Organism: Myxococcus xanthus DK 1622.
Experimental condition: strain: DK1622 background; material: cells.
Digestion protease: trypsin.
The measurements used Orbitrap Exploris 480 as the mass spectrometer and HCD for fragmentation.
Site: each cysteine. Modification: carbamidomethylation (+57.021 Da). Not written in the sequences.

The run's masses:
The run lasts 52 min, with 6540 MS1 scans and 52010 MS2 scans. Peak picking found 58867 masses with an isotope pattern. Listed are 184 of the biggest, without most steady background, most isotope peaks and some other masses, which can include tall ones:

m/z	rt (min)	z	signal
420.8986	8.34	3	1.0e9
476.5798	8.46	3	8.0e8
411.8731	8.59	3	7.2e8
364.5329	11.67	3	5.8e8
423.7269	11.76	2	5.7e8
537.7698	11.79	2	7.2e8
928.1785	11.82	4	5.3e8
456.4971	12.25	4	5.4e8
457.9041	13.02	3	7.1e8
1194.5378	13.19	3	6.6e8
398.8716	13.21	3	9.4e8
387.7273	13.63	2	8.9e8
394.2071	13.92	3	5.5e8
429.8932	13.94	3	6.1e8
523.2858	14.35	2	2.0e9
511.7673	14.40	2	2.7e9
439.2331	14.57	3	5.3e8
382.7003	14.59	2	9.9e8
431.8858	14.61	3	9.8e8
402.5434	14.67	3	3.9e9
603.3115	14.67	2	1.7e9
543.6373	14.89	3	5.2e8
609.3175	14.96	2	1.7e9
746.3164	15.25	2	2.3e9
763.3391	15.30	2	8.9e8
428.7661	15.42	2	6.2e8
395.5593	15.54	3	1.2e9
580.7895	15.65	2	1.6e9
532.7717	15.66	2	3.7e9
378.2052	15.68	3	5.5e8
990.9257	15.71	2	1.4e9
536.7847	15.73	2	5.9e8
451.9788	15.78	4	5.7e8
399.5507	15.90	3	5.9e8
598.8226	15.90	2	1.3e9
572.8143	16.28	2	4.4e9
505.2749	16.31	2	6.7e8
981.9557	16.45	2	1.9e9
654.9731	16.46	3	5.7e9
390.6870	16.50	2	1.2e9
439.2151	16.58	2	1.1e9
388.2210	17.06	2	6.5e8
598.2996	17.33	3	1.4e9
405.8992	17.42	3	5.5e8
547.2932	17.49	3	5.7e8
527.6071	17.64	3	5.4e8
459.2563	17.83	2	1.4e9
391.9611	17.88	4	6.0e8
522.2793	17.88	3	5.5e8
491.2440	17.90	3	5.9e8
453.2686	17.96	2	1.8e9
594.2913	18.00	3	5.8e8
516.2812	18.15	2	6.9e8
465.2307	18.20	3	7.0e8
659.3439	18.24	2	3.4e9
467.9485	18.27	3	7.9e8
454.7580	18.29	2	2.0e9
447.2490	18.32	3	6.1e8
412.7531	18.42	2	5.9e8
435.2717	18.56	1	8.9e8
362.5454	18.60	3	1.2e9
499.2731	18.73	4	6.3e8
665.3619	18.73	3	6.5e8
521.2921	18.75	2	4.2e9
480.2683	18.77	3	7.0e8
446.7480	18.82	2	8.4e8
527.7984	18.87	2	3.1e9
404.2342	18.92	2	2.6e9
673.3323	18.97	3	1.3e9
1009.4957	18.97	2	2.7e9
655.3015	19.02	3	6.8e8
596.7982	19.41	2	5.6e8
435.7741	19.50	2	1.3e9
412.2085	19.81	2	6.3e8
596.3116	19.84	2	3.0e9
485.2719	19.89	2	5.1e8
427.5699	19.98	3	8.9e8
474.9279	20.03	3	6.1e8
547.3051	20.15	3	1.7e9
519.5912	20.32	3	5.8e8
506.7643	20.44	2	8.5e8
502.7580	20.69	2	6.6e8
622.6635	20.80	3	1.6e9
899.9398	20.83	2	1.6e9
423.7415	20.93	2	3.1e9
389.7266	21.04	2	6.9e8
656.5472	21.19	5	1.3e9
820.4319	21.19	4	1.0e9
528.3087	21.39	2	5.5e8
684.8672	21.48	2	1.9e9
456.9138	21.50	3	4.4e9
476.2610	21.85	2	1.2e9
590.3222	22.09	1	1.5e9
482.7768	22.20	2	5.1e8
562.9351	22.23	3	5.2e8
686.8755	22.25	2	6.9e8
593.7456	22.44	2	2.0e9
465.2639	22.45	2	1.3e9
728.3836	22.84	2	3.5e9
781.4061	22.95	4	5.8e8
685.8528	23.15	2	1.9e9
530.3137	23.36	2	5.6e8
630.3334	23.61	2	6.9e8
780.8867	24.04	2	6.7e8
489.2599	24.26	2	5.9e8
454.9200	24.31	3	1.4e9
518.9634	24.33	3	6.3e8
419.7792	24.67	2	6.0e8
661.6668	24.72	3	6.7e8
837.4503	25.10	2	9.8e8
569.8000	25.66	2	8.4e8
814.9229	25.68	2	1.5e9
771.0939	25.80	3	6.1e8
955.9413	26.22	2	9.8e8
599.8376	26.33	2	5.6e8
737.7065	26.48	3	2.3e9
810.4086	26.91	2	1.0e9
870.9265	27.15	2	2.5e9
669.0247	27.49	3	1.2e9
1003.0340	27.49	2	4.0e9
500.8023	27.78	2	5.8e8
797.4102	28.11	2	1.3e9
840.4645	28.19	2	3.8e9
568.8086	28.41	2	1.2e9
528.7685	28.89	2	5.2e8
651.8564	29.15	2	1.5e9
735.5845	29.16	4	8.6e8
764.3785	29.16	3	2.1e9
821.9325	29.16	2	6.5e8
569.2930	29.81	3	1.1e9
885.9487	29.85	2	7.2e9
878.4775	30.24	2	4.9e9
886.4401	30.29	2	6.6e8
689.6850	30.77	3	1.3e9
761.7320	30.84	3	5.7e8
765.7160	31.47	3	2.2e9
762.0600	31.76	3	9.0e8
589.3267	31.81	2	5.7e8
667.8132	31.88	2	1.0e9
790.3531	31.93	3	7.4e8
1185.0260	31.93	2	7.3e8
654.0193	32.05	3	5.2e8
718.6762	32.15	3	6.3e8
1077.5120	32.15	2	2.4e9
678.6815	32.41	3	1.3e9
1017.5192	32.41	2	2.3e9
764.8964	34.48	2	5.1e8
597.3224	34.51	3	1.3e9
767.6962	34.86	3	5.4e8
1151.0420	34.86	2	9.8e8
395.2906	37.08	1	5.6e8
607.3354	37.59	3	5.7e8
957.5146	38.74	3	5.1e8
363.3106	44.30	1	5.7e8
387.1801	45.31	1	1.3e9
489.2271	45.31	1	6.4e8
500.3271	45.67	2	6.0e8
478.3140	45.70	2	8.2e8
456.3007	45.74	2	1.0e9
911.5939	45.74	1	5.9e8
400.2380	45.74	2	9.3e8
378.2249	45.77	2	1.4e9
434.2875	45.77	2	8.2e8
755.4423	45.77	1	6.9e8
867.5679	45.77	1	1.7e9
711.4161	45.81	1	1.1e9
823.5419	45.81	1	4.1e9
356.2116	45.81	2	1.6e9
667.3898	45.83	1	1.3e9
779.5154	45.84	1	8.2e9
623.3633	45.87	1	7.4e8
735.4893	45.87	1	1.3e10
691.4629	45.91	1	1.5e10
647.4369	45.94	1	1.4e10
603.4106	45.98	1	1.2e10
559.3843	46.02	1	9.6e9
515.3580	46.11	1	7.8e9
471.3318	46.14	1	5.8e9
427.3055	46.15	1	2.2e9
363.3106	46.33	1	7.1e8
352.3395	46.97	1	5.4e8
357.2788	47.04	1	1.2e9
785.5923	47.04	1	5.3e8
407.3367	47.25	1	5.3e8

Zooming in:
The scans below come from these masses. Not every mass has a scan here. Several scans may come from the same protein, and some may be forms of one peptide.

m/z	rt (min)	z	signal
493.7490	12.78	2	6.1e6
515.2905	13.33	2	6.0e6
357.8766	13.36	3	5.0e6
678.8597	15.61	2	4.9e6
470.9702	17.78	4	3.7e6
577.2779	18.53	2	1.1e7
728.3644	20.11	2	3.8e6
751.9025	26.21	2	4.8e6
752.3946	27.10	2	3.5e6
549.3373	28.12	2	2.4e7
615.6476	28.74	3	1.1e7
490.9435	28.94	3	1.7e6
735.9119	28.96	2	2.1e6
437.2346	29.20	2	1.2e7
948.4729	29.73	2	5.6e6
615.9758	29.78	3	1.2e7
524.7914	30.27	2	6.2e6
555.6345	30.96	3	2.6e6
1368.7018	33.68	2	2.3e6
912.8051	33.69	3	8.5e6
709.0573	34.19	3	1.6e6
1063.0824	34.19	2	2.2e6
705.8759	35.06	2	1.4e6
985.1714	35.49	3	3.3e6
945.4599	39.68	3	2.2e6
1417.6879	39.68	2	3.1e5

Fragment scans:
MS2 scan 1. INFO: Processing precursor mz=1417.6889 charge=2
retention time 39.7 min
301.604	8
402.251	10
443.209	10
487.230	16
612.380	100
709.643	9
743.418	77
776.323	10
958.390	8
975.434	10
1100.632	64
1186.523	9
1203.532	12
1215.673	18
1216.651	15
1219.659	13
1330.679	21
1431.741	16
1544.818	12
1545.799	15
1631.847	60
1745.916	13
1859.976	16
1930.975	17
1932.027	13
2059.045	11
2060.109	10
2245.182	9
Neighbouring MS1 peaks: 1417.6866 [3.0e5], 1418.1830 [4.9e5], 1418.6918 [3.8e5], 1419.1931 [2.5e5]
Proposed peptide: DTLTCGQQADISLTDDPFIMPLQVR
Reliability: very strong, 99%
Protein: FHA domain protein (MXAN_3201, Q1D7H1)
Annotation: 402.251 [y3]; 612.380 [y5]; 743.418 [y6]; 1100.632 [y9]; 1215.673 [y10]; 1330.679 [y11]; 1431.741 [y12]; 1544.818 [y13]; 1631.847 [y14]; 1859.976 [y16]; 1930.975 [y17]; 2059.045 [y18]; 776.323 [b7]; 975.434 [b9]; 1203.532 [b11]; 958.390 [b9-NH3]; 1186.523 [b11-NH3]

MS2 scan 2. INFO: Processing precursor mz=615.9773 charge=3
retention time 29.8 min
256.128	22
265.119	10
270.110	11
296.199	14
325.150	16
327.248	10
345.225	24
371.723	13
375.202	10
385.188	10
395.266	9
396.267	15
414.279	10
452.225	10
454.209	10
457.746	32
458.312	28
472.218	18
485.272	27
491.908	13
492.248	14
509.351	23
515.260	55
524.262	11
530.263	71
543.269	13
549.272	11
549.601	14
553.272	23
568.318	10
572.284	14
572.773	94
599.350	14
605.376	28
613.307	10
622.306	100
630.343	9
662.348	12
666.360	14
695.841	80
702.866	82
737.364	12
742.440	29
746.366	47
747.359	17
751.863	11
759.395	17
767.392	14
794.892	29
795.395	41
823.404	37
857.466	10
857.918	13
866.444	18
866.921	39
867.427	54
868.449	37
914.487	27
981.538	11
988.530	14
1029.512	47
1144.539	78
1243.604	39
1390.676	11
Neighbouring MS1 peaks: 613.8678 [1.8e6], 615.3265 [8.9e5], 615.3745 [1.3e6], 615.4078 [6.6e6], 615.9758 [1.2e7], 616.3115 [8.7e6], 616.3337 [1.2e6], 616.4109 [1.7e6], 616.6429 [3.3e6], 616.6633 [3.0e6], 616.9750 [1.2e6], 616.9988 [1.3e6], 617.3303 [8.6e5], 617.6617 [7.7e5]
Proposed peptide: LSGPTFVDN(+0.98)GDHFLIGR
Reliability: very strong, 99%
Protein: FHA domain protein (MXAN_3201, Q1D7H1)
Annotation: 345.225 [y3]; 458.312 [y4]; 605.376 [y5]; 742.440 [y6]; 371.723 [y6^2+]; 857.466 [y7]; 914.487 [y8]; 457.746 [y8^2+]; 1029.512 [y9]; 515.260 [y9^2+]; 1144.539 [y10]; 572.773 [y10^2+]; 1243.604 [y11]; 622.306 [y11^2+]; 1390.676 [y12]; 695.841 [y12^2+]; 746.366 [y13^2+]; 794.892 [y14^2+]; 530.263 [y14^3+]; 823.404 [y15^2+]; 549.272 [y15^3+]; 866.921 [y16^2+]; 613.307 [y11-H2O^2+]; 737.364 [y13-H2O^2+]; 857.918 [y16-H2O^2+]; 256.128 [int(GPT)]; 549.601 [y15^3+ M+1]; 795.395 [y14^2+ M+1]; 867.427 [y16^2+ M+1]

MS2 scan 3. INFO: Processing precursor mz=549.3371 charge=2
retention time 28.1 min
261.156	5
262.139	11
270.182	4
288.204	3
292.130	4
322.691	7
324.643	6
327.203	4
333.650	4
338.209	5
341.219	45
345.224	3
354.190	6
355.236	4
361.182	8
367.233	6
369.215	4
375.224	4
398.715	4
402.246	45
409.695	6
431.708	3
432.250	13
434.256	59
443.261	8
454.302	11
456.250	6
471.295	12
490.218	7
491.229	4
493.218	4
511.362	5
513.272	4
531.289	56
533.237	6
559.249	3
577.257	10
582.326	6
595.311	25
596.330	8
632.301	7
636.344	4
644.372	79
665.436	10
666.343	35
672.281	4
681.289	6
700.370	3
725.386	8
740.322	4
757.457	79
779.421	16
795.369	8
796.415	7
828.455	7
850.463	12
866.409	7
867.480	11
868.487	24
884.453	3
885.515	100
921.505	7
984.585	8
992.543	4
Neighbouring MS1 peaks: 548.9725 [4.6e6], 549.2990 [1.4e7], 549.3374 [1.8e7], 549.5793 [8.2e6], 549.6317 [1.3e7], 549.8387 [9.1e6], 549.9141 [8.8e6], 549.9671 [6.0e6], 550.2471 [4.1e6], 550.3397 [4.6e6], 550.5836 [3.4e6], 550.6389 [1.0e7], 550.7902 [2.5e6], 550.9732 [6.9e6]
Proposed peptide: LVQLLEGGLR
Reliability: very strong, 99%
Protein: FHA domain protein (MXAN_3201, Q1D7H1)
Annotation: 288.204 [y2]; 345.224 [y3]; 402.246 [y4]; 531.289 [y5]; 644.372 [y6]; 322.691 [y6^2+]; 757.457 [y7]; 885.515 [y8]; 443.261 [y8^2+]; 984.585 [y9]; 341.219 [b3]; 454.302 [b4]; 868.487 [y8-NH3]; 434.256 [y8-H2O^2+]; 355.236 [int(QLL)]
Probably mixed in: IVNEPTAAALAYGLDK, charge 3, m/z 549.30; its peaks: 262.139 [y2]; 327.203 [b3]; 375.224 [y3]; 595.311 [y5]; 666.343 [y6]; 725.386 [b7]; 796.415 [b8]; 850.463 [y8]; 921.505 [y9]; 992.543 [y10]

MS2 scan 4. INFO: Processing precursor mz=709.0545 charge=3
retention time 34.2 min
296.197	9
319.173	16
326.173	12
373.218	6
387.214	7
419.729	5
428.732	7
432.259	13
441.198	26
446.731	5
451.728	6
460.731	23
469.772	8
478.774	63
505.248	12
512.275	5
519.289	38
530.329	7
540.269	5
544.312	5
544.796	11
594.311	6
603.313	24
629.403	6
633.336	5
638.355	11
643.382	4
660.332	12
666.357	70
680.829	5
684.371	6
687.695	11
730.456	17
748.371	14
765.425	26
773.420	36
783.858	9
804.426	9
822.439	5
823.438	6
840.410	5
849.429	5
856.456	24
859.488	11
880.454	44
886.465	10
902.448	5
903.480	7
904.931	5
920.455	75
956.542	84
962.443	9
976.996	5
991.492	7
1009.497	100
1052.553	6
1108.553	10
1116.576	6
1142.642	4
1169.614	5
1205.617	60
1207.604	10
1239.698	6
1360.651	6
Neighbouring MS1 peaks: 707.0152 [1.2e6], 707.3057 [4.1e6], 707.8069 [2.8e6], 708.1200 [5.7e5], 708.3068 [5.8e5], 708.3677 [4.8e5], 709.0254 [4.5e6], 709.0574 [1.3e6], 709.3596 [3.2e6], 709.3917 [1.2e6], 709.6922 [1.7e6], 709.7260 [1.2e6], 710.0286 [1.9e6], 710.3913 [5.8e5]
Proposed peptide: FTPVVVNEPSVPETVEILR
Reliability: very strong, 99%
Protein: ClpA/B family protein (MXAN_4178, Q1D4S0)
Annotation: 530.329 [y4]; 629.403 [y5]; 859.488 [y7]; 956.542 [y8]; 478.774 [y8^2+]; 1142.642 [y10]; 1239.698 [y11]; 544.312 [b5]; 643.382 [b6]; 886.465 [b8]; 1169.614 [b11]; 469.772 [y8-H2O^2+]; 296.197 [int(PVV)]; 326.173 [int(VPE)]; 638.355 [int(PVVVNE)]

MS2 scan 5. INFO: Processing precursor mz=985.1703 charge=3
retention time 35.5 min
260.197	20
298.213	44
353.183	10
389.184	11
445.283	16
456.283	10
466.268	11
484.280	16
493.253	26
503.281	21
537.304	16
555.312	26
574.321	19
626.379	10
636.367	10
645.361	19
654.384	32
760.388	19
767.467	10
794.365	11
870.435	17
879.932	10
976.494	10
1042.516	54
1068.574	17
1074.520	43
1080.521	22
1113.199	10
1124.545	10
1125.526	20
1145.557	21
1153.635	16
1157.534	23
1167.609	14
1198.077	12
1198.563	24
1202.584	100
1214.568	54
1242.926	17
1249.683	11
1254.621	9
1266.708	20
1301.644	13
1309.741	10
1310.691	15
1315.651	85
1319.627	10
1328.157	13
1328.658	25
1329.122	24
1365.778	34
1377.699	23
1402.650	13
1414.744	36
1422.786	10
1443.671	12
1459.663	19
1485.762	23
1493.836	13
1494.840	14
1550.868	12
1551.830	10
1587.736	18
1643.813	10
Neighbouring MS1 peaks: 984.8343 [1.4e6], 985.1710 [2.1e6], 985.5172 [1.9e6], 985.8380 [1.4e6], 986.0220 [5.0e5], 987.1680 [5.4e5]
Proposed peptide: VVVFIDEIHTLVGAGSTGDGPQDAANELK isolated at M+1
Reliability: very strong, 99%
Protein: ClpA/B family protein (MXAN_4178, Q1D4S0)
Annotation: 260.197 [y2]; 503.281 [y4]; 574.321 [y5]; 645.361 [y6]; 760.388 [y7]; 493.253 [y9^2+]; 1042.516 [y10]; 1157.534 [y11]; 1214.568 [y12]; 1402.650 [y14]; 1459.663 [y15]; 1587.736 [y17]; 794.365 [y17^2+]; 1198.077 [y24^2+]; 1254.621 [y25^2+]; 1328.157 [y26^2+]; 1377.699 [y27^2+]; 298.213 [b3]; 445.283 [b4]; 1153.635 [b10]; 1266.708 [b11]; 1365.778 [b12]; 1422.786 [b13]; 1493.836 [b14]; 1550.868 [b15]; 870.435 [y8-H2O]; 1319.627 [y26-NH3^2+]; 1145.557 [b23-H2O^2+]; 1328.658 [y26^2+ M+1]; 1494.840 [b14 M+1]

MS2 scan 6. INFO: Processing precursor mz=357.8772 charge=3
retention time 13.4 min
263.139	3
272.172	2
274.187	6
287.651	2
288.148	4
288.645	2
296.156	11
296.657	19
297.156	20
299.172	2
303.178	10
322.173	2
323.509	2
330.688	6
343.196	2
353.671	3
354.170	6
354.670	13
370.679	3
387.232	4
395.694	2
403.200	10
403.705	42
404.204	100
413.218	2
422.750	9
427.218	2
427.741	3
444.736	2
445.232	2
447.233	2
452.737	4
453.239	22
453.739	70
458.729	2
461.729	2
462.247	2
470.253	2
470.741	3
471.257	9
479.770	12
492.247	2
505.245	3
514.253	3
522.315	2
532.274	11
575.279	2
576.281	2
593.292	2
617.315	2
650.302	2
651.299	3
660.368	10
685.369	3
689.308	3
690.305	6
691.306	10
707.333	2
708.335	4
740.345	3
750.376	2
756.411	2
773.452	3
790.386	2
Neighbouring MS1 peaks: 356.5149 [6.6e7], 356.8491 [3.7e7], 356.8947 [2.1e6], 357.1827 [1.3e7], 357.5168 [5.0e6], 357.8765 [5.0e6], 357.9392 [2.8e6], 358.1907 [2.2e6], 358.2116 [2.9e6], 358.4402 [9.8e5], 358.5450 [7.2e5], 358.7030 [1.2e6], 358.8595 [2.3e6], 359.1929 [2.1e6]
Proposed peptide: LNALKEEVR
Reliability: very strong, 99%
Protein: ClpA/B family protein (MXAN_4178, Q1D4S0)
Annotation: 274.187 [y2]; 532.274 [y4]; 660.368 [y5]; 330.688 [y5^2+]; 773.452 [y6]; 387.232 [y6^2+]; 422.750 [y7^2+]; 479.770 [y8^2+]; 299.172 [b3]; 322.173 [y5-NH3^2+]; 471.257 [y8-NH3^2+]

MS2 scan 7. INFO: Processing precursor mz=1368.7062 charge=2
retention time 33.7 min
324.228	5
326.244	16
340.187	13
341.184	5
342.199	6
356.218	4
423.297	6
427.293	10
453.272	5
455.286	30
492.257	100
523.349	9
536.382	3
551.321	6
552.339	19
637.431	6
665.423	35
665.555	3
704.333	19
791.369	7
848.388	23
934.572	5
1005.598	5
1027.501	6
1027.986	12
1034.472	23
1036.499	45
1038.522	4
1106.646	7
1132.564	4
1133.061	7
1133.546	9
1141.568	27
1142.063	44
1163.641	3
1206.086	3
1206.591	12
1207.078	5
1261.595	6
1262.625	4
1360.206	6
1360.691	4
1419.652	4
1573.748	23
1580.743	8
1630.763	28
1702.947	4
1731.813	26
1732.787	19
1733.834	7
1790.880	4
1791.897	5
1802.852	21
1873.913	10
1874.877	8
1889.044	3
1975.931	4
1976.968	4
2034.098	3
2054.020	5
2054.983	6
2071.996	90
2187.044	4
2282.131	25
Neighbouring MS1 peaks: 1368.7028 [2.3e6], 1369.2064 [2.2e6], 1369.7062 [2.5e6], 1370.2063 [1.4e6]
Proposed peptide: LVLEPIPTAATGPGGTQVWGSPDPGYR
Reliability: very strong, 99%
Protein: FHA domain protein (MXAN_3201, Q1D7H1)
Annotation: 492.257 [y4]; 704.333 [y6]; 791.369 [y7]; 848.388 [y8]; 1034.472 [y9]; 1133.546 [y10]; 1261.595 [y11]; 1419.652 [y13]; 1573.748 [y15]; 1630.763 [y16]; 1731.813 [y17]; 1802.852 [y18]; 1873.913 [y19]; 2071.996 [y21]; 1036.499 [y21^2+]; 2282.131 [y23]; 1141.568 [y23^2+]; 1206.086 [y24^2+]; 1262.625 [y25^2+]; 326.244 [b3]; 455.286 [b4]; 552.339 [b5]; 665.423 [b6]; 934.572 [b9]; 1005.598 [b10]; 1106.646 [b11]; 1702.947 [b18]; 1889.044 [b19]; 2054.983 [y21-NH3]; 1027.501 [y21-H2O^2+]; 1027.986 [y21-NH3^2+]; 1132.564 [y23-H2O^2+]; 1133.061 [y23-NH3^2+]; 427.293 [a4]; 637.431 [a6]; 1360.206 [parent-NH3^2+]; 340.187 [int(LEP)]; 341.184 [int(PTAA)]; 453.272 [int(LEPI)]; 551.321 [int(PIPTAA)]; 1142.063 [y23^2+ M+1]

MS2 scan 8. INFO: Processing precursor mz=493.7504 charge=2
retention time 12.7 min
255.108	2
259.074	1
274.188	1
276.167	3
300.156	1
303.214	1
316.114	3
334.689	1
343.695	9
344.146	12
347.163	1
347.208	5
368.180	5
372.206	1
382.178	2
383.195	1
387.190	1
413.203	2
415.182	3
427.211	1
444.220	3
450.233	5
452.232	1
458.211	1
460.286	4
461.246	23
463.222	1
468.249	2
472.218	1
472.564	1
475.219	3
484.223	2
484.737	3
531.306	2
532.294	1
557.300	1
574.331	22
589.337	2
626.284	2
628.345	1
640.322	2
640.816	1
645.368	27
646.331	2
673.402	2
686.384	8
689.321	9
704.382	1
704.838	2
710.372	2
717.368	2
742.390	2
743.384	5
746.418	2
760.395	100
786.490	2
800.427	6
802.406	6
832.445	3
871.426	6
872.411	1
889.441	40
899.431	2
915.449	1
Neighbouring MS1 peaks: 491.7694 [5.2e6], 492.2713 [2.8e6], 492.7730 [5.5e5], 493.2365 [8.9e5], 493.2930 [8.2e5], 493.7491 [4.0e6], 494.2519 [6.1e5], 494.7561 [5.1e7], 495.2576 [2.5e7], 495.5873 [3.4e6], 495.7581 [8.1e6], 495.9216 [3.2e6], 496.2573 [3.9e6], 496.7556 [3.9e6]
Proposed peptide: ADGGPESVVR
Reliability: strong, 90%
Protein: FHA domain protein (MXAN_3201, Q1D7H1)
Annotation: 274.188 [y2]; 460.286 [y4]; 686.384 [y6]; 343.695 [y6^2+]; 372.206 [y7^2+]; 800.427 [y8]; 915.449 [y9]; 334.689 [y6-H2O^2+]
Probably mixed in: AEDRPGHADAVWR, charge 3, m/z 493.91; its peaks: 316.114 [b3]; 472.218 [b4]; 531.306 [y4]; 646.331 [y5]; 717.368 [y6]

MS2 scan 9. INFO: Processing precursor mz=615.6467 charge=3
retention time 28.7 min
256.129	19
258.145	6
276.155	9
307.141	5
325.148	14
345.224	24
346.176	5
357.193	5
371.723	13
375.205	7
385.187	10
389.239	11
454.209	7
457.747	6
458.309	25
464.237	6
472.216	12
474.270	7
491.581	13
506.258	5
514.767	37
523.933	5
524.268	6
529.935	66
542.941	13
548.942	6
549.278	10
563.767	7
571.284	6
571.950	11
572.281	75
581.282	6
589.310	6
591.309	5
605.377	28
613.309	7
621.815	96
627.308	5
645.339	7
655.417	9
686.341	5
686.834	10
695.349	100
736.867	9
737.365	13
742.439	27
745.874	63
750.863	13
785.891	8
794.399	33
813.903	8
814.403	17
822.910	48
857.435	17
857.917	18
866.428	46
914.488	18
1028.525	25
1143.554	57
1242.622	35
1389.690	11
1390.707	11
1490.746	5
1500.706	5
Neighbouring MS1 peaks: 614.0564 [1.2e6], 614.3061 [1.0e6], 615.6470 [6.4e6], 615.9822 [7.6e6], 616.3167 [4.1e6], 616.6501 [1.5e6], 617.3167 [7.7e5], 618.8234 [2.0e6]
Relative to scan 2, the neutral mass is about 0.99 Da lighter. Shared peaks include that scan's y3, y4, y5, y6, y6^2+, y8 and y8^2+. Shifted by that mass, divided by the ion's charge: that scan's y9 to 1028.525, y9^2+ to 514.767, y10 to 1143.554, y10^2+ to 572.281, y11 to 1242.622.
Proposed peptide: LSGPTFVDNGDHFLIGR
Reliability: very strong, 99%
Protein: FHA domain protein (MXAN_3201, Q1D7H1)
Annotation: 345.224 [y3]; 458.309 [y4]; 605.377 [y5]; 742.439 [y6]; 371.723 [y6^2+]; 914.488 [y8]; 457.747 [y8^2+]; 1028.525 [y9]; 514.767 [y9^2+]; 1143.554 [y10]; 572.281 [y10^2+]; 1242.622 [y11]; 621.815 [y11^2+]; 1389.690 [y12]; 695.349 [y12^2+]; 1490.746 [y13]; 745.874 [y13^2+]; 794.399 [y14^2+]; 529.935 [y14^3+]; 822.910 [y15^2+]; 548.942 [y15^3+]; 866.428 [y16^2+]; 258.145 [b3]; 1500.706 [b14]; 750.863 [b14^2+]; 506.258 [y9-NH3^2+]; 563.767 [y10-NH3^2+]; 686.341 [y12-H2O^2+]; 686.834 [y12-NH3^2+]; 736.867 [y13-H2O^2+]; 737.365 [y13-NH3^2+]; 785.891 [y14-NH3^2+]; 813.903 [y15-H2O^2+]; 814.403 [y15-NH3^2+]; 857.917 [y16-NH3^2+]; 256.129 [int(GPT)]; 346.176 [int(PTF)]; 549.278 [y15^3+ M+1]

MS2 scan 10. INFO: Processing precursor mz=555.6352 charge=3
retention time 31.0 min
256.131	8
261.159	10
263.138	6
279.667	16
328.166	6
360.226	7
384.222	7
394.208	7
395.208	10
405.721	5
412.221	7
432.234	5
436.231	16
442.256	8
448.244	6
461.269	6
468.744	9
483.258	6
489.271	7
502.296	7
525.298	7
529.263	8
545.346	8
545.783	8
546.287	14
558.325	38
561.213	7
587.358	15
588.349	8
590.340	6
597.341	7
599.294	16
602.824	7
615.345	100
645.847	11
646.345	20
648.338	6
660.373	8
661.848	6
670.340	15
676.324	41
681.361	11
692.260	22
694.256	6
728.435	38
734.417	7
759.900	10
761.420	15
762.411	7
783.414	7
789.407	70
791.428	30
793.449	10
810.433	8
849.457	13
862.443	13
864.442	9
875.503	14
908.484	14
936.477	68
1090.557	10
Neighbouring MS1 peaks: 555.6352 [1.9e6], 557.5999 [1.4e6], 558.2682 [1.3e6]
Proposed peptide: RPMGSFLFLGPTGVGK isolated at M+1
Reliability: strong, 90%
Protein: ClpA/B family protein (MXAN_4178, Q1D4S0)
Annotation: 360.226 [y4]; 461.269 [y5]; 558.325 [y6]; 279.667 [y6^2+]; 615.345 [y7]; 728.435 [y8]; 875.503 [y9]; 529.263 [b5]; 676.324 [b6]; 789.407 [b7]; 395.208 [b7^2+]; 936.477 [b8]; 468.744 [b8^2+]; 681.361 [b13^2+]; 597.341 [y7-H2O]; 256.131 [b5-H2O^2+]; 761.420 [a7]; 908.484 [a8]; 261.159 [int(FL)]; 412.221 [int(PTGVG)]

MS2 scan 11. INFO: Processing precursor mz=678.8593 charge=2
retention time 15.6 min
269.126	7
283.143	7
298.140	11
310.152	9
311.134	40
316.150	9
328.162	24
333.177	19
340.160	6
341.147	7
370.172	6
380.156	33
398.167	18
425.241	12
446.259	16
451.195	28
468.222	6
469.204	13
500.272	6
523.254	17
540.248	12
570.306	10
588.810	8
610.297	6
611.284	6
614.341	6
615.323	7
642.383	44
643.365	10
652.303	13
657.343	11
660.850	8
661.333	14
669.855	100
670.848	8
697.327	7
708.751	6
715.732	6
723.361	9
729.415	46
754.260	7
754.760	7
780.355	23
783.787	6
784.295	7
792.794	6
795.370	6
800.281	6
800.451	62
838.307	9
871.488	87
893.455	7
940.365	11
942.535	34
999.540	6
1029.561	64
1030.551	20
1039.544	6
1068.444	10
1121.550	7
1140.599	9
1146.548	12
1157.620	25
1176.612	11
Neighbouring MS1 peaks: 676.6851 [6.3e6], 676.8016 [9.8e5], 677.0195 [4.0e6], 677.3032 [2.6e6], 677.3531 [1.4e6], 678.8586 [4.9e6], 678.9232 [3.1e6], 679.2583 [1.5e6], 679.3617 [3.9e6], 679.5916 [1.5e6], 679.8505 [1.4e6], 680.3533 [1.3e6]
Proposed peptide: QAQSAAASPVLDAK
Reliability: very strong, 99%
Protein: ClpA/B family protein (MXAN_4178, Q1D4S0)
Annotation: 333.177 [y3]; 446.259 [y4]; 642.383 [y6]; 729.415 [y7]; 800.451 [y8]; 871.488 [y9]; 942.535 [y10]; 1029.561 [y11]; 1157.620 [y12]; 328.162 [b3]; 316.150 [y3-NH3]; 1140.599 [y12-NH3]; 570.306 [y12-H2O^2+]; 310.152 [b3-H2O]; 311.134 [b3-NH3]; 398.167 [b4-NH3]; 468.222 [b5-H2O]; 469.204 [b5-NH3]; 610.297 [b7-H2O]; 611.284 [b7-NH3]; 697.327 [b8-H2O]; 795.370 [b9-NH3]; 893.455 [b10-H2O]; 1121.550 [b12-H2O]; 669.855 [parent-H2O^2+]; 425.241 [int(PVLD)]

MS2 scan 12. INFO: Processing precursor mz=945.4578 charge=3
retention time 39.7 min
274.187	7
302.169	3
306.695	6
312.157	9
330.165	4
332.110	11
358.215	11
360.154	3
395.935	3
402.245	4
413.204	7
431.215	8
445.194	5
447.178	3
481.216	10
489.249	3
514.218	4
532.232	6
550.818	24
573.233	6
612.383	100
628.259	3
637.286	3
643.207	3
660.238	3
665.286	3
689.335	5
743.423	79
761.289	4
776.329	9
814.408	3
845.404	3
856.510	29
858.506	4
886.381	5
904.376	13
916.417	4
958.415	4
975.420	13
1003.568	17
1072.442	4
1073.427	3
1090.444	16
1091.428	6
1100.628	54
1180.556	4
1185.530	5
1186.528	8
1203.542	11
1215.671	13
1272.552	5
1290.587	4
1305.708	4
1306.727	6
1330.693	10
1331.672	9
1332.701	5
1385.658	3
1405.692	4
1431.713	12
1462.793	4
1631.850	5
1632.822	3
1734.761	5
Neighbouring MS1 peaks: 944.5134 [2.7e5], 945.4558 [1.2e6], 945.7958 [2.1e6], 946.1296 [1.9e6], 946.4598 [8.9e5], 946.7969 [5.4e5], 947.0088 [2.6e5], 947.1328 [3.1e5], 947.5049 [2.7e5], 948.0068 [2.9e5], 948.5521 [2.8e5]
The same neutral mass as scan 1, in a different charge state and at about the same time. Shared peaks include scan 1's y3, y5, y6, y9, y10, y11, y12 and y14.
Proposed peptide: DTLTCGQQADISLTDDPFIMPLQVR
Reliability: very strong, 99%
Protein: FHA domain protein (MXAN_3201, Q1D7H1)
Annotation: 274.187 [y2]; 402.245 [y3]; 612.383 [y5]; 306.695 [y5^2+]; 743.423 [y6]; 856.510 [y7]; 1003.568 [y8]; 1100.628 [y9]; 550.818 [y9^2+]; 1215.671 [y10]; 1330.693 [y11]; 1431.713 [y12]; 1631.850 [y14]; 330.165 [b3]; 431.215 [b4]; 776.329 [b7]; 904.376 [b8]; 975.420 [b9]; 1090.444 [b10]; 1203.542 [b11]; 1290.587 [b12]; 1734.761 [b16]; 312.157 [b3-H2O]; 413.204 [b4-H2O]; 573.233 [b5-H2O]; 886.381 [b8-H2O]; 1072.442 [b10-H2O]; 1073.427 [b10-NH3]; 1185.530 [b11-H2O]; 1186.528 [b11-NH3]; 1272.552 [b12-H2O]; 1385.658 [b13-H2O]; 302.169 [a3]; 332.110 [int(TDD)]; 358.215 [int(PFI)]; 360.154 [int(DPF)]; 445.194 [int(LTDD)]

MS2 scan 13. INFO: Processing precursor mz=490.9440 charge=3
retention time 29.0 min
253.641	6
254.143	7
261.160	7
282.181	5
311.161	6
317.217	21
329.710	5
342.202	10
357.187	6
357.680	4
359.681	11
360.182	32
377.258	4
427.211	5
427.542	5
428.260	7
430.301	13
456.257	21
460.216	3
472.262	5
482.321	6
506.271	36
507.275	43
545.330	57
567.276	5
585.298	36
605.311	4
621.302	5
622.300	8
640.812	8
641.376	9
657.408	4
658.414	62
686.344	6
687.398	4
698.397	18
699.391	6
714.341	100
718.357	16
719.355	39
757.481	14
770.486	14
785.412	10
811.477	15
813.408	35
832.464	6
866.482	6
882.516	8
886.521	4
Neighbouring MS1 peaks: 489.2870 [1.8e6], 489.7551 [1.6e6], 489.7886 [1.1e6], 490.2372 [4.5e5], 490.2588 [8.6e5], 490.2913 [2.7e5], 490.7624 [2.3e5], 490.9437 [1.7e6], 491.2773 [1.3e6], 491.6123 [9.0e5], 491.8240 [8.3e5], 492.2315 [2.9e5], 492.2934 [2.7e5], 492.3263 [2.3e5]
Proposed peptide: AREVEEVIDILGK
Reliability: very strong, 99%
Protein: ClpA/B family protein (MXAN_4178, Q1D4S0)
Annotation: 317.217 [y3]; 430.301 [y4]; 545.330 [y5]; 658.414 [y6]; 329.710 [y6^2+]; 757.481 [y7]; 886.521 [y8]; 357.187 [b3]; 456.257 [b4]; 585.298 [b5]; 714.341 [b6]; 813.408 [b7]; 428.260 [a4]; 686.344 [a6]; 785.412 [a7]; 342.202 [int(EVI)]

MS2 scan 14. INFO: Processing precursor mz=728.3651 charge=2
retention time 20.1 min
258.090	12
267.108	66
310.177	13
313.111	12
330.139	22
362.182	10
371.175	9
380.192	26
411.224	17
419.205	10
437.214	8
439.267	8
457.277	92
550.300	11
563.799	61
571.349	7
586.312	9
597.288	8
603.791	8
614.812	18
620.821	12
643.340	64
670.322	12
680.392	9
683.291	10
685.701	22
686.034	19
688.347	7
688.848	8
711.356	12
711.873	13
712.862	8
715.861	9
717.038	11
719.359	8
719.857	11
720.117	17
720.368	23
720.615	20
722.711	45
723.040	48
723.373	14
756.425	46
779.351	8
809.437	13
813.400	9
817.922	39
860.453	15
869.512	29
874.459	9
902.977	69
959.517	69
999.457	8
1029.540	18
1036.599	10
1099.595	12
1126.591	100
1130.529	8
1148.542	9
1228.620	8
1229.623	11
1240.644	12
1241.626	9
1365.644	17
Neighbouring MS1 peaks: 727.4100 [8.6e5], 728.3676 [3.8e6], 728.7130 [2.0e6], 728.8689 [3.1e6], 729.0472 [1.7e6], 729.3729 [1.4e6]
Proposed peptide: TNNPCLLGEPGVGK
Reliability: very strong, 99%
Protein: ClpA/B family protein (MXAN_4178, Q1D4S0)
Annotation: 457.277 [y5]; 643.340 [y7]; 756.425 [y8]; 869.512 [y9]; 1029.540 [y10]; 1126.591 [y11]; 563.799 [y11^2+]; 1240.644 [y12]; 620.821 [y12^2+]; 330.139 [b3]; 813.400 [b7]; 999.457 [b9]; 313.111 [b3-NH3]; 719.359 [parent-H2O^2+]; 719.857 [parent-NH3^2+]; 371.175 [int(PCL)]; 670.322 [int(PCLLGE)]

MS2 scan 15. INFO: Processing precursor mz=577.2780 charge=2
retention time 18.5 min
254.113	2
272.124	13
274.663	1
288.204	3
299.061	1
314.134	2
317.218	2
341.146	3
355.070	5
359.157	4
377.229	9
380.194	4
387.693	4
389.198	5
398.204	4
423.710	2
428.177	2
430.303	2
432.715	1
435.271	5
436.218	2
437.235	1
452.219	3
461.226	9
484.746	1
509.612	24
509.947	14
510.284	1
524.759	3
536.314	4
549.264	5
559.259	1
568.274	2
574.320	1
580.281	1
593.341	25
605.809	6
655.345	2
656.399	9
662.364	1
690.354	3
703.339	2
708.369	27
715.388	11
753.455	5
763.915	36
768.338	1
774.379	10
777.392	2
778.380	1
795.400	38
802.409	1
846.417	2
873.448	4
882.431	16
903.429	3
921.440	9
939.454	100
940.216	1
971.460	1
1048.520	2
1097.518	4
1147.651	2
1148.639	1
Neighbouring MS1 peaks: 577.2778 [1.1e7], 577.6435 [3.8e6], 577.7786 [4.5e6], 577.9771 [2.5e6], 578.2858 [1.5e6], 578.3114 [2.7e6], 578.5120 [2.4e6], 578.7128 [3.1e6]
Proposed peptide: DVGSSN(+0.98)GTFIR
Reliability: very strong, 99%
Protein: FHA domain protein (MXAN_3201, Q1D7H1)
Annotation: 288.204 [y2]; 435.271 [y3]; 593.341 [y5]; 708.369 [y6]; 795.400 [y7]; 398.204 [y7^2+]; 882.431 [y8]; 939.454 [y9]; 272.124 [b3]; 359.157 [b4]; 690.354 [y6-H2O]; 777.392 [y7-H2O]; 778.380 [y7-NH3]; 389.198 [y7-H2O^2+]; 432.715 [y8-H2O^2+]; 921.440 [y9-H2O]; 461.226 [y9-H2O^2+]; 254.113 [b3-H2O]; 341.146 [b4-H2O]; 428.177 [b5-H2O]; 568.274 [parent-H2O^2+]

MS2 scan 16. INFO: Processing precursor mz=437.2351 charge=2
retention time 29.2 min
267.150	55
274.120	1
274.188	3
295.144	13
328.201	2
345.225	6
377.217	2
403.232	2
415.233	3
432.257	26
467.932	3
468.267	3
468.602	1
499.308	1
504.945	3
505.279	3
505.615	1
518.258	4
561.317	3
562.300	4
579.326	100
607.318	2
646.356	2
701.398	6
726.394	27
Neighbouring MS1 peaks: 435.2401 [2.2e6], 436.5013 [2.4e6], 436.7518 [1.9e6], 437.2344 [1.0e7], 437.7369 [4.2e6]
Proposed peptide: FFFSGIR
Reliability: very strong, 99%
Protein: FHA domain protein (MXAN_3201, Q1D7H1)
Annotation: 345.225 [y3]; 432.257 [y4]; 579.326 [y5]; 726.394 [y6]; 295.144 [b2]; 328.201 [y3-NH3]; 415.233 [y4-NH3]; 561.317 [y5-H2O]; 562.300 [y5-NH3]; 267.150 [a2]

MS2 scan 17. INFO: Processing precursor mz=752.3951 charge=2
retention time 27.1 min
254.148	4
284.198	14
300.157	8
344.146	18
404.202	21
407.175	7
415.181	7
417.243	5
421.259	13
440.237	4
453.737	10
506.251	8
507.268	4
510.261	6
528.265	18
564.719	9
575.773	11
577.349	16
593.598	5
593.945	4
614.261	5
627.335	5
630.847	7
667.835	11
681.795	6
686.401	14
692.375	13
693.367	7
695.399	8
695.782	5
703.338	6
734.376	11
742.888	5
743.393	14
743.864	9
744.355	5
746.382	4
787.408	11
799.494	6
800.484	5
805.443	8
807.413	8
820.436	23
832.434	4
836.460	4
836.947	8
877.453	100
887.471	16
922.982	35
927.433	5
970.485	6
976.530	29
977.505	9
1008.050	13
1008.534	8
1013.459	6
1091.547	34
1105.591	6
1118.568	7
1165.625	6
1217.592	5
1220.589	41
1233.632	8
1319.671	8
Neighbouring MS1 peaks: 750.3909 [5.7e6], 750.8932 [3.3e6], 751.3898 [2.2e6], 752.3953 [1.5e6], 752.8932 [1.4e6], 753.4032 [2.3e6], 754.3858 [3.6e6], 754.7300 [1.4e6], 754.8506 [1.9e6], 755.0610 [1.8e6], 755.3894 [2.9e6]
Proposed peptide: LAVEDVGGAN(+0.98)GVFVR
Reliability: very strong, 99%
Protein: FHA domain protein (MXAN_3201, Q1D7H1)
Annotation: 421.259 [y3]; 577.349 [y5]; 692.375 [y6]; 820.436 [y8]; 877.453 [y9]; 976.530 [y10]; 1091.547 [y11]; 1220.589 [y12]; 1319.671 [y13]; 284.198 [b3]; 528.265 [b5]; 627.335 [b6]; 927.433 [b10]; 746.382 [y7-NH3]; 510.261 [b5-H2O]; 743.393 [parent-H2O^2+]; 300.157 [int(AVE)]; 344.146 [int(VED)]; 415.181 [int(AVED)]

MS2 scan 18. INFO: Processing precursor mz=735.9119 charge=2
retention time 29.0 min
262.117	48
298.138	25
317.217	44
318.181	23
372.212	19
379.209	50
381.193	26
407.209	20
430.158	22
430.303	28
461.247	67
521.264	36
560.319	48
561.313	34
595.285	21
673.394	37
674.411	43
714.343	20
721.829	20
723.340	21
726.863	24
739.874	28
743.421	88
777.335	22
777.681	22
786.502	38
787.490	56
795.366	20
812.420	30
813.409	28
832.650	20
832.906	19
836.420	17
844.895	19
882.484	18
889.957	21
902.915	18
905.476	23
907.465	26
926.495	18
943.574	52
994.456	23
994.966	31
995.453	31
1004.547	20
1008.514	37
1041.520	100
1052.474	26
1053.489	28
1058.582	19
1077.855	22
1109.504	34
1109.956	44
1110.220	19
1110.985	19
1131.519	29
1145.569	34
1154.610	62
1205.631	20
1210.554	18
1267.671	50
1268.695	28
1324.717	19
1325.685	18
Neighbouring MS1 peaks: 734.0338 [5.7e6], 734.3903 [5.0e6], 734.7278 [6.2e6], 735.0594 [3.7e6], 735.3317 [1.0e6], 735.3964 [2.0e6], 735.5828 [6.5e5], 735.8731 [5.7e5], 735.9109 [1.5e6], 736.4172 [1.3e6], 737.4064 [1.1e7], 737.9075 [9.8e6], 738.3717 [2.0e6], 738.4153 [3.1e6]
Same neutral mass as scan 13, at another charge and at about the same time. Shared peaks include scan 13's b6, b7, y3 and y4.
Proposed peptide: AREVEEVIDILGK
Reliability: very strong, 99%
Protein: ClpA/B family protein (MXAN_4178, Q1D4S0)
Annotation: 317.217 [y3]; 430.303 [y4]; 714.343 [b6]; 813.409 [b7]; 407.209 [b7^2+]; 926.495 [b8]; 1041.520 [b9]; 521.264 [b9^2+]; 1154.610 [b10]; 1324.717 [b12]
Probably mixed in: GFGFIAQDDGGADVFCHHTAIQTDGFR, charge 4, m/z 735.58; its peaks: 262.117 [b3]; 379.209 [y3]; 595.285 [y5]; 723.340 [y6]; 907.465 [y8]; 1008.514 [y9]; 1145.569 [y10]

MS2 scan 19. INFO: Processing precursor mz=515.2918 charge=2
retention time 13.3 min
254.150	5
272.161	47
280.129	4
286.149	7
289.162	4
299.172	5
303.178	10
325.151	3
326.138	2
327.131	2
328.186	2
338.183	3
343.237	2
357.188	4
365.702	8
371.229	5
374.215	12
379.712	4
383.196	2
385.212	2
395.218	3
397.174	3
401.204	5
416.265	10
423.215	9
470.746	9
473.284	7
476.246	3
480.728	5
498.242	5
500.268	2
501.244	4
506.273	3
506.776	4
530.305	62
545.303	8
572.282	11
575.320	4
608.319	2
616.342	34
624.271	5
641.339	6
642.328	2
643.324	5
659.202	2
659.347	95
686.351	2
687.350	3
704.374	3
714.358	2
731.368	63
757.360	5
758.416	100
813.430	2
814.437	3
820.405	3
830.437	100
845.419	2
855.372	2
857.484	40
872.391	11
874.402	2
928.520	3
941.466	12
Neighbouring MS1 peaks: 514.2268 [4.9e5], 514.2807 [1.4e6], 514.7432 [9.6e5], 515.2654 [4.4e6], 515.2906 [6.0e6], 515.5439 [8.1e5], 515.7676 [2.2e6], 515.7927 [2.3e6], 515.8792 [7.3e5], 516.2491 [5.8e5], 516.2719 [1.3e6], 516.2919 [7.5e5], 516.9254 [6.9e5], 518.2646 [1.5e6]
Proposed peptide: TAVVEGVAQR
Reliability: strong, 90%
Protein: ClpA/B family protein (MXAN_4178, Q1D4S0)
Annotation: 303.178 [y2]; 374.215 [y3]; 473.284 [y4]; 530.305 [y5]; 659.347 [y6]; 758.416 [y7]; 379.712 [y7^2+]; 857.484 [y8]; 928.520 [y9]; 272.161 [b3]; 371.229 [b4]; 500.268 [b5]; 286.149 [y2-NH3]; 357.188 [y3-NH3]; 641.339 [y6-H2O]; 254.150 [b3-H2O]; 343.237 [a4]; 506.776 [parent-NH3^2+]; 299.172 [int(VAQ)]; 328.186 [int(VVE)]

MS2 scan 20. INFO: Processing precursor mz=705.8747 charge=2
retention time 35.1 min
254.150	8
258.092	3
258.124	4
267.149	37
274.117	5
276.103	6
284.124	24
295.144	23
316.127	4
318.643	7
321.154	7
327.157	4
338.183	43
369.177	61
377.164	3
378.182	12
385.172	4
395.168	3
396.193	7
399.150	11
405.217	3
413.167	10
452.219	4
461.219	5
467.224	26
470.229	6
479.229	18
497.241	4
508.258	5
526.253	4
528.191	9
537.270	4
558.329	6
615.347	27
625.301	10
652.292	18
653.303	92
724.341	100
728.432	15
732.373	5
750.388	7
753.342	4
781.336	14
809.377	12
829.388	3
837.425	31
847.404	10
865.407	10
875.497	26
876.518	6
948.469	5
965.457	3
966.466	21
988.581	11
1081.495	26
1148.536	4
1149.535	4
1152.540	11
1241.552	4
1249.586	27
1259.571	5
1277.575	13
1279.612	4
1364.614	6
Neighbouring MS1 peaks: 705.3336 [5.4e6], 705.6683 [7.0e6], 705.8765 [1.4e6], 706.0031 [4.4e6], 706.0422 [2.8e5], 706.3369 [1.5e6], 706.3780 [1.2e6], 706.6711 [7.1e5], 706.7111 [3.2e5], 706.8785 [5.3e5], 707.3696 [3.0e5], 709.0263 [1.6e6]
Proposed peptide: MGSFLFLGPTGVGK
Reliability: strong, 90%
Protein: ClpA/B family protein (MXAN_4178, Q1D4S0)
Annotation: 558.329 [y6]; 615.347 [y7]; 728.432 [y8]; 875.497 [y9]; 988.581 [y10]; 276.103 [b3]; 258.092 [b3-H2O]

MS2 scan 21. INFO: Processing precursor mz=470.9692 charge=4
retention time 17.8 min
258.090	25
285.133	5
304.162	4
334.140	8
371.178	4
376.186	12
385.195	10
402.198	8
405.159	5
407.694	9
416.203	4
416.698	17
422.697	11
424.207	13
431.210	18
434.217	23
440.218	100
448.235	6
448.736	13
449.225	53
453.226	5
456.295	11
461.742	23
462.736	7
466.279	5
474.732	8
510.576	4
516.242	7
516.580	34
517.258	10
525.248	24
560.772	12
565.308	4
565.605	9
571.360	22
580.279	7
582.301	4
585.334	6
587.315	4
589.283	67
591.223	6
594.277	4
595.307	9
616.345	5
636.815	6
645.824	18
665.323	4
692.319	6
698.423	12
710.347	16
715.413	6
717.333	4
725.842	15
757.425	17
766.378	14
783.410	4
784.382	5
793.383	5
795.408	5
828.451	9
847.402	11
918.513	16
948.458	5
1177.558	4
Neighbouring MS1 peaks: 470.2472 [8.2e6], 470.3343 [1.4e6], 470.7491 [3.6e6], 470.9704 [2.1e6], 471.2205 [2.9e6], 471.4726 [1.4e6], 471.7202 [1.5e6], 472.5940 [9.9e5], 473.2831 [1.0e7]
Proposed peptide: GEFPCIGATTHDEYRK
Reliability: very strong, 99%
Protein: ClpA/B family protein (MXAN_4178, Q1D4S0)
Annotation: 466.279 [y3]; 710.347 [y5]; 847.402 [y6]; 424.207 [y6^2+]; 948.458 [y7]; 474.732 [y7^2+]; 525.248 [y8^2+]; 560.772 [y9^2+]; 1177.558 [y10]; 589.283 [y10^2+]; 645.824 [y11^2+]; 725.842 [y12^2+]; 516.580 [y13^3+]; 565.605 [y14^3+]; 334.140 [b3]; 591.223 [b5]; 516.242 [y8-H2O^2+]; 580.279 [y10-H2O^2+]; 636.815 [y11-H2O^2+]; 717.333 [y12-NH3^2+]; 405.159 [int(FPC)]

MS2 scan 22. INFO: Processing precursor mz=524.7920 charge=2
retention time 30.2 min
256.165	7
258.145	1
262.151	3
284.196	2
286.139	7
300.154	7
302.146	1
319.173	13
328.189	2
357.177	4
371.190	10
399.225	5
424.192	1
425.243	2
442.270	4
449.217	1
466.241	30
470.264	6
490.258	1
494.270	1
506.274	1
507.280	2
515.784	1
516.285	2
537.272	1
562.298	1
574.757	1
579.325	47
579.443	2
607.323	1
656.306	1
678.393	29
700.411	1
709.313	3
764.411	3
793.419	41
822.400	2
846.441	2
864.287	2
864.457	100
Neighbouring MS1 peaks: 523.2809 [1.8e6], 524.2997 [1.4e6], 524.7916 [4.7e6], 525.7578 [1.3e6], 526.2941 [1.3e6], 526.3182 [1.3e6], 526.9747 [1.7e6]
Proposed peptide: ALADVLFGSR
Reliability: very strong, 99%
Protein: ClpA/B family protein (MXAN_4178, Q1D4S0)
Annotation: 262.151 [y2]; 319.173 [y3]; 466.241 [y4]; 579.325 [y5]; 678.393 [y6]; 793.419 [y7]; 864.457 [y8]; 256.165 [b3]; 371.190 [b4]; 470.264 [b5]; 302.146 [y3-NH3]; 449.217 [y4-NH3]; 562.298 [y5-NH3]; 846.441 [y8-H2O]; 515.784 [parent-H2O^2+]; 286.139 [int(ADV)]; 300.154 [int(LAD)]; 328.189 [int(DVL)]; 399.225 [int(LADV)]

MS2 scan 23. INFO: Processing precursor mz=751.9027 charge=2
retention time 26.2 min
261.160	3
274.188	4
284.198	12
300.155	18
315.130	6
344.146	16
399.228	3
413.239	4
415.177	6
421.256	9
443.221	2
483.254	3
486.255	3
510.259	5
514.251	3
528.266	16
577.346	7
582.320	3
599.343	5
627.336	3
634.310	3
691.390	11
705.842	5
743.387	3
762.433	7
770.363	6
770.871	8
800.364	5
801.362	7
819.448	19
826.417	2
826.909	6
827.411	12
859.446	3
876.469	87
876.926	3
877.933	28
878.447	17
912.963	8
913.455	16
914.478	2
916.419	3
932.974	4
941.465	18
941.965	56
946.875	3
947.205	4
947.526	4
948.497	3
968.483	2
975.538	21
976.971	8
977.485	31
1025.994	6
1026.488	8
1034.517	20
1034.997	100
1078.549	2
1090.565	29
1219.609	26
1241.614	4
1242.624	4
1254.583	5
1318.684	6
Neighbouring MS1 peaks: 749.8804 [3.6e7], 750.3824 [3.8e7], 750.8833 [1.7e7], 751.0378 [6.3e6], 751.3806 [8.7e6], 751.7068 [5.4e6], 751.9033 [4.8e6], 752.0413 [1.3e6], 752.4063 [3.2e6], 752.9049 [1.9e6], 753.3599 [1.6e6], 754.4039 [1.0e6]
Relative to scan 17, the neutral mass is about 0.98 Da lighter. Recurring here: that scan's b3, b5, b6, y3 and y5. Moved by the same mass: scan 17's y6 to 691.390, y8 to 819.448, y9 to 876.469, y10 to 975.538, y11 to 1090.565.
Proposed peptide: LAVEDVGGANGVFVR
Reliability: very strong, 99%
Protein: FHA domain protein (MXAN_3201, Q1D7H1)
Annotation: 274.188 [y2]; 421.256 [y3]; 577.346 [y5]; 691.390 [y6]; 762.433 [y7]; 819.448 [y8]; 876.469 [y9]; 975.538 [y10]; 1090.565 [y11]; 1219.609 [y12]; 1318.684 [y13]; 284.198 [b3]; 413.239 [b4]; 528.266 [b5]; 627.336 [b6]; 859.446 [y9-NH3]; 510.259 [b5-H2O]; 599.343 [a6]; 743.387 [parent-NH3^2+]; 300.155 [int(AVE)]; 344.146 [int(VED)]

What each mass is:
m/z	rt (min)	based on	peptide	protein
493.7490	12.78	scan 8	ADGGPESVVR	FHA domain protein (Q1D7H1)
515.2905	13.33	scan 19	TAVVEGVAQR	ClpA/B family protein (Q1D4S0)
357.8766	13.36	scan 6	LNALKEEVR	ClpA/B family protein (Q1D4S0)
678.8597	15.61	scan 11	QAQSAAASPVLDAK	ClpA/B family protein (Q1D4S0)
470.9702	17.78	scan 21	GEFPCIGATTHDEYRK	ClpA/B family protein (Q1D4S0)
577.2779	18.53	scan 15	DVGSSN(+0.98)GTFIR	FHA domain protein (Q1D7H1)
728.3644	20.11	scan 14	TNNPCLLGEPGVGK	ClpA/B family protein (Q1D4S0)
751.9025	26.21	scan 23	LAVEDVGGANGVFVR	FHA domain protein (Q1D7H1)
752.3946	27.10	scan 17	LAVEDVGGAN(+0.98)GVFVR	FHA domain protein (Q1D7H1)
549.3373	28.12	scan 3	LVQLLEGGLR	FHA domain protein (Q1D7H1)
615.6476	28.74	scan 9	LSGPTFVDNGDHFLIGR	FHA domain protein (Q1D7H1)
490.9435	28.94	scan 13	AREVEEVIDILGK	ClpA/B family protein (Q1D4S0)
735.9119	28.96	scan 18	AREVEEVIDILGK	ClpA/B family protein (Q1D4S0)
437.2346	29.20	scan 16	FFFSGIR	FHA domain protein (Q1D7H1)
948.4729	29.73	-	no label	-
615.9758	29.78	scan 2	LSGPTFVDN(+0.98)GDHFLIGR	FHA domain protein (Q1D7H1)
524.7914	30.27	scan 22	ALADVLFGSR	ClpA/B family protein (Q1D4S0)
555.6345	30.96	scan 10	RPMGSFLFLGPTGVGK isolated at M+1	ClpA/B family protein (Q1D4S0)
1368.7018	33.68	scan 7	LVLEPIPTAATGPGGTQVWGSPDPGYR	FHA domain protein (Q1D7H1)
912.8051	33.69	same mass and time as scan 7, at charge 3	LVLEPIPTAATGPGGTQVWGSPDPGYR	FHA domain protein (Q1D7H1)
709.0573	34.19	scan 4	FTPVVVNEPSVPETVEILR	ClpA/B family protein (Q1D4S0)
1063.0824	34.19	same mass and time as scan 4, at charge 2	FTPVVVNEPSVPETVEILR	ClpA/B family protein (Q1D4S0)
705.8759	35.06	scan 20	MGSFLFLGPTGVGK	ClpA/B family protein (Q1D4S0)
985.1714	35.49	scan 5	VVVFIDEIHTLVGAGSTGDGPQDAANELK isolated at M+1	ClpA/B family protein (Q1D4S0)
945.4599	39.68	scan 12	DTLTCGQQADISLTDDPFIMPLQVR	FHA domain protein (Q1D7H1)
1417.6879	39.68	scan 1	DTLTCGQQADISLTDDPFIMPLQVR	FHA domain protein (Q1D7H1)

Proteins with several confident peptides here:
- Scans 1, 2, 3, 7, 8, 9, 12, 15, 16, 17 and 23: 8 peptides of FHA domain protein (MXAN_3201, Q1D7H1). These scans cover residues 53-62, 66-112, 132-158, 161-170 and 216-243 of its 255 residues.
- Scans 4, 5, 6, 10, 11, 13, 14, 18, 19, 20, 21 and 22: 11 peptides of ClpA/B family protein (MXAN_4178, Q1D4S0). These scans cover residues 239-252, 280-292, 295-318, 353-361, 367-395, 401-416, 428-446, 568-583 and 589-598 of its 839 residues.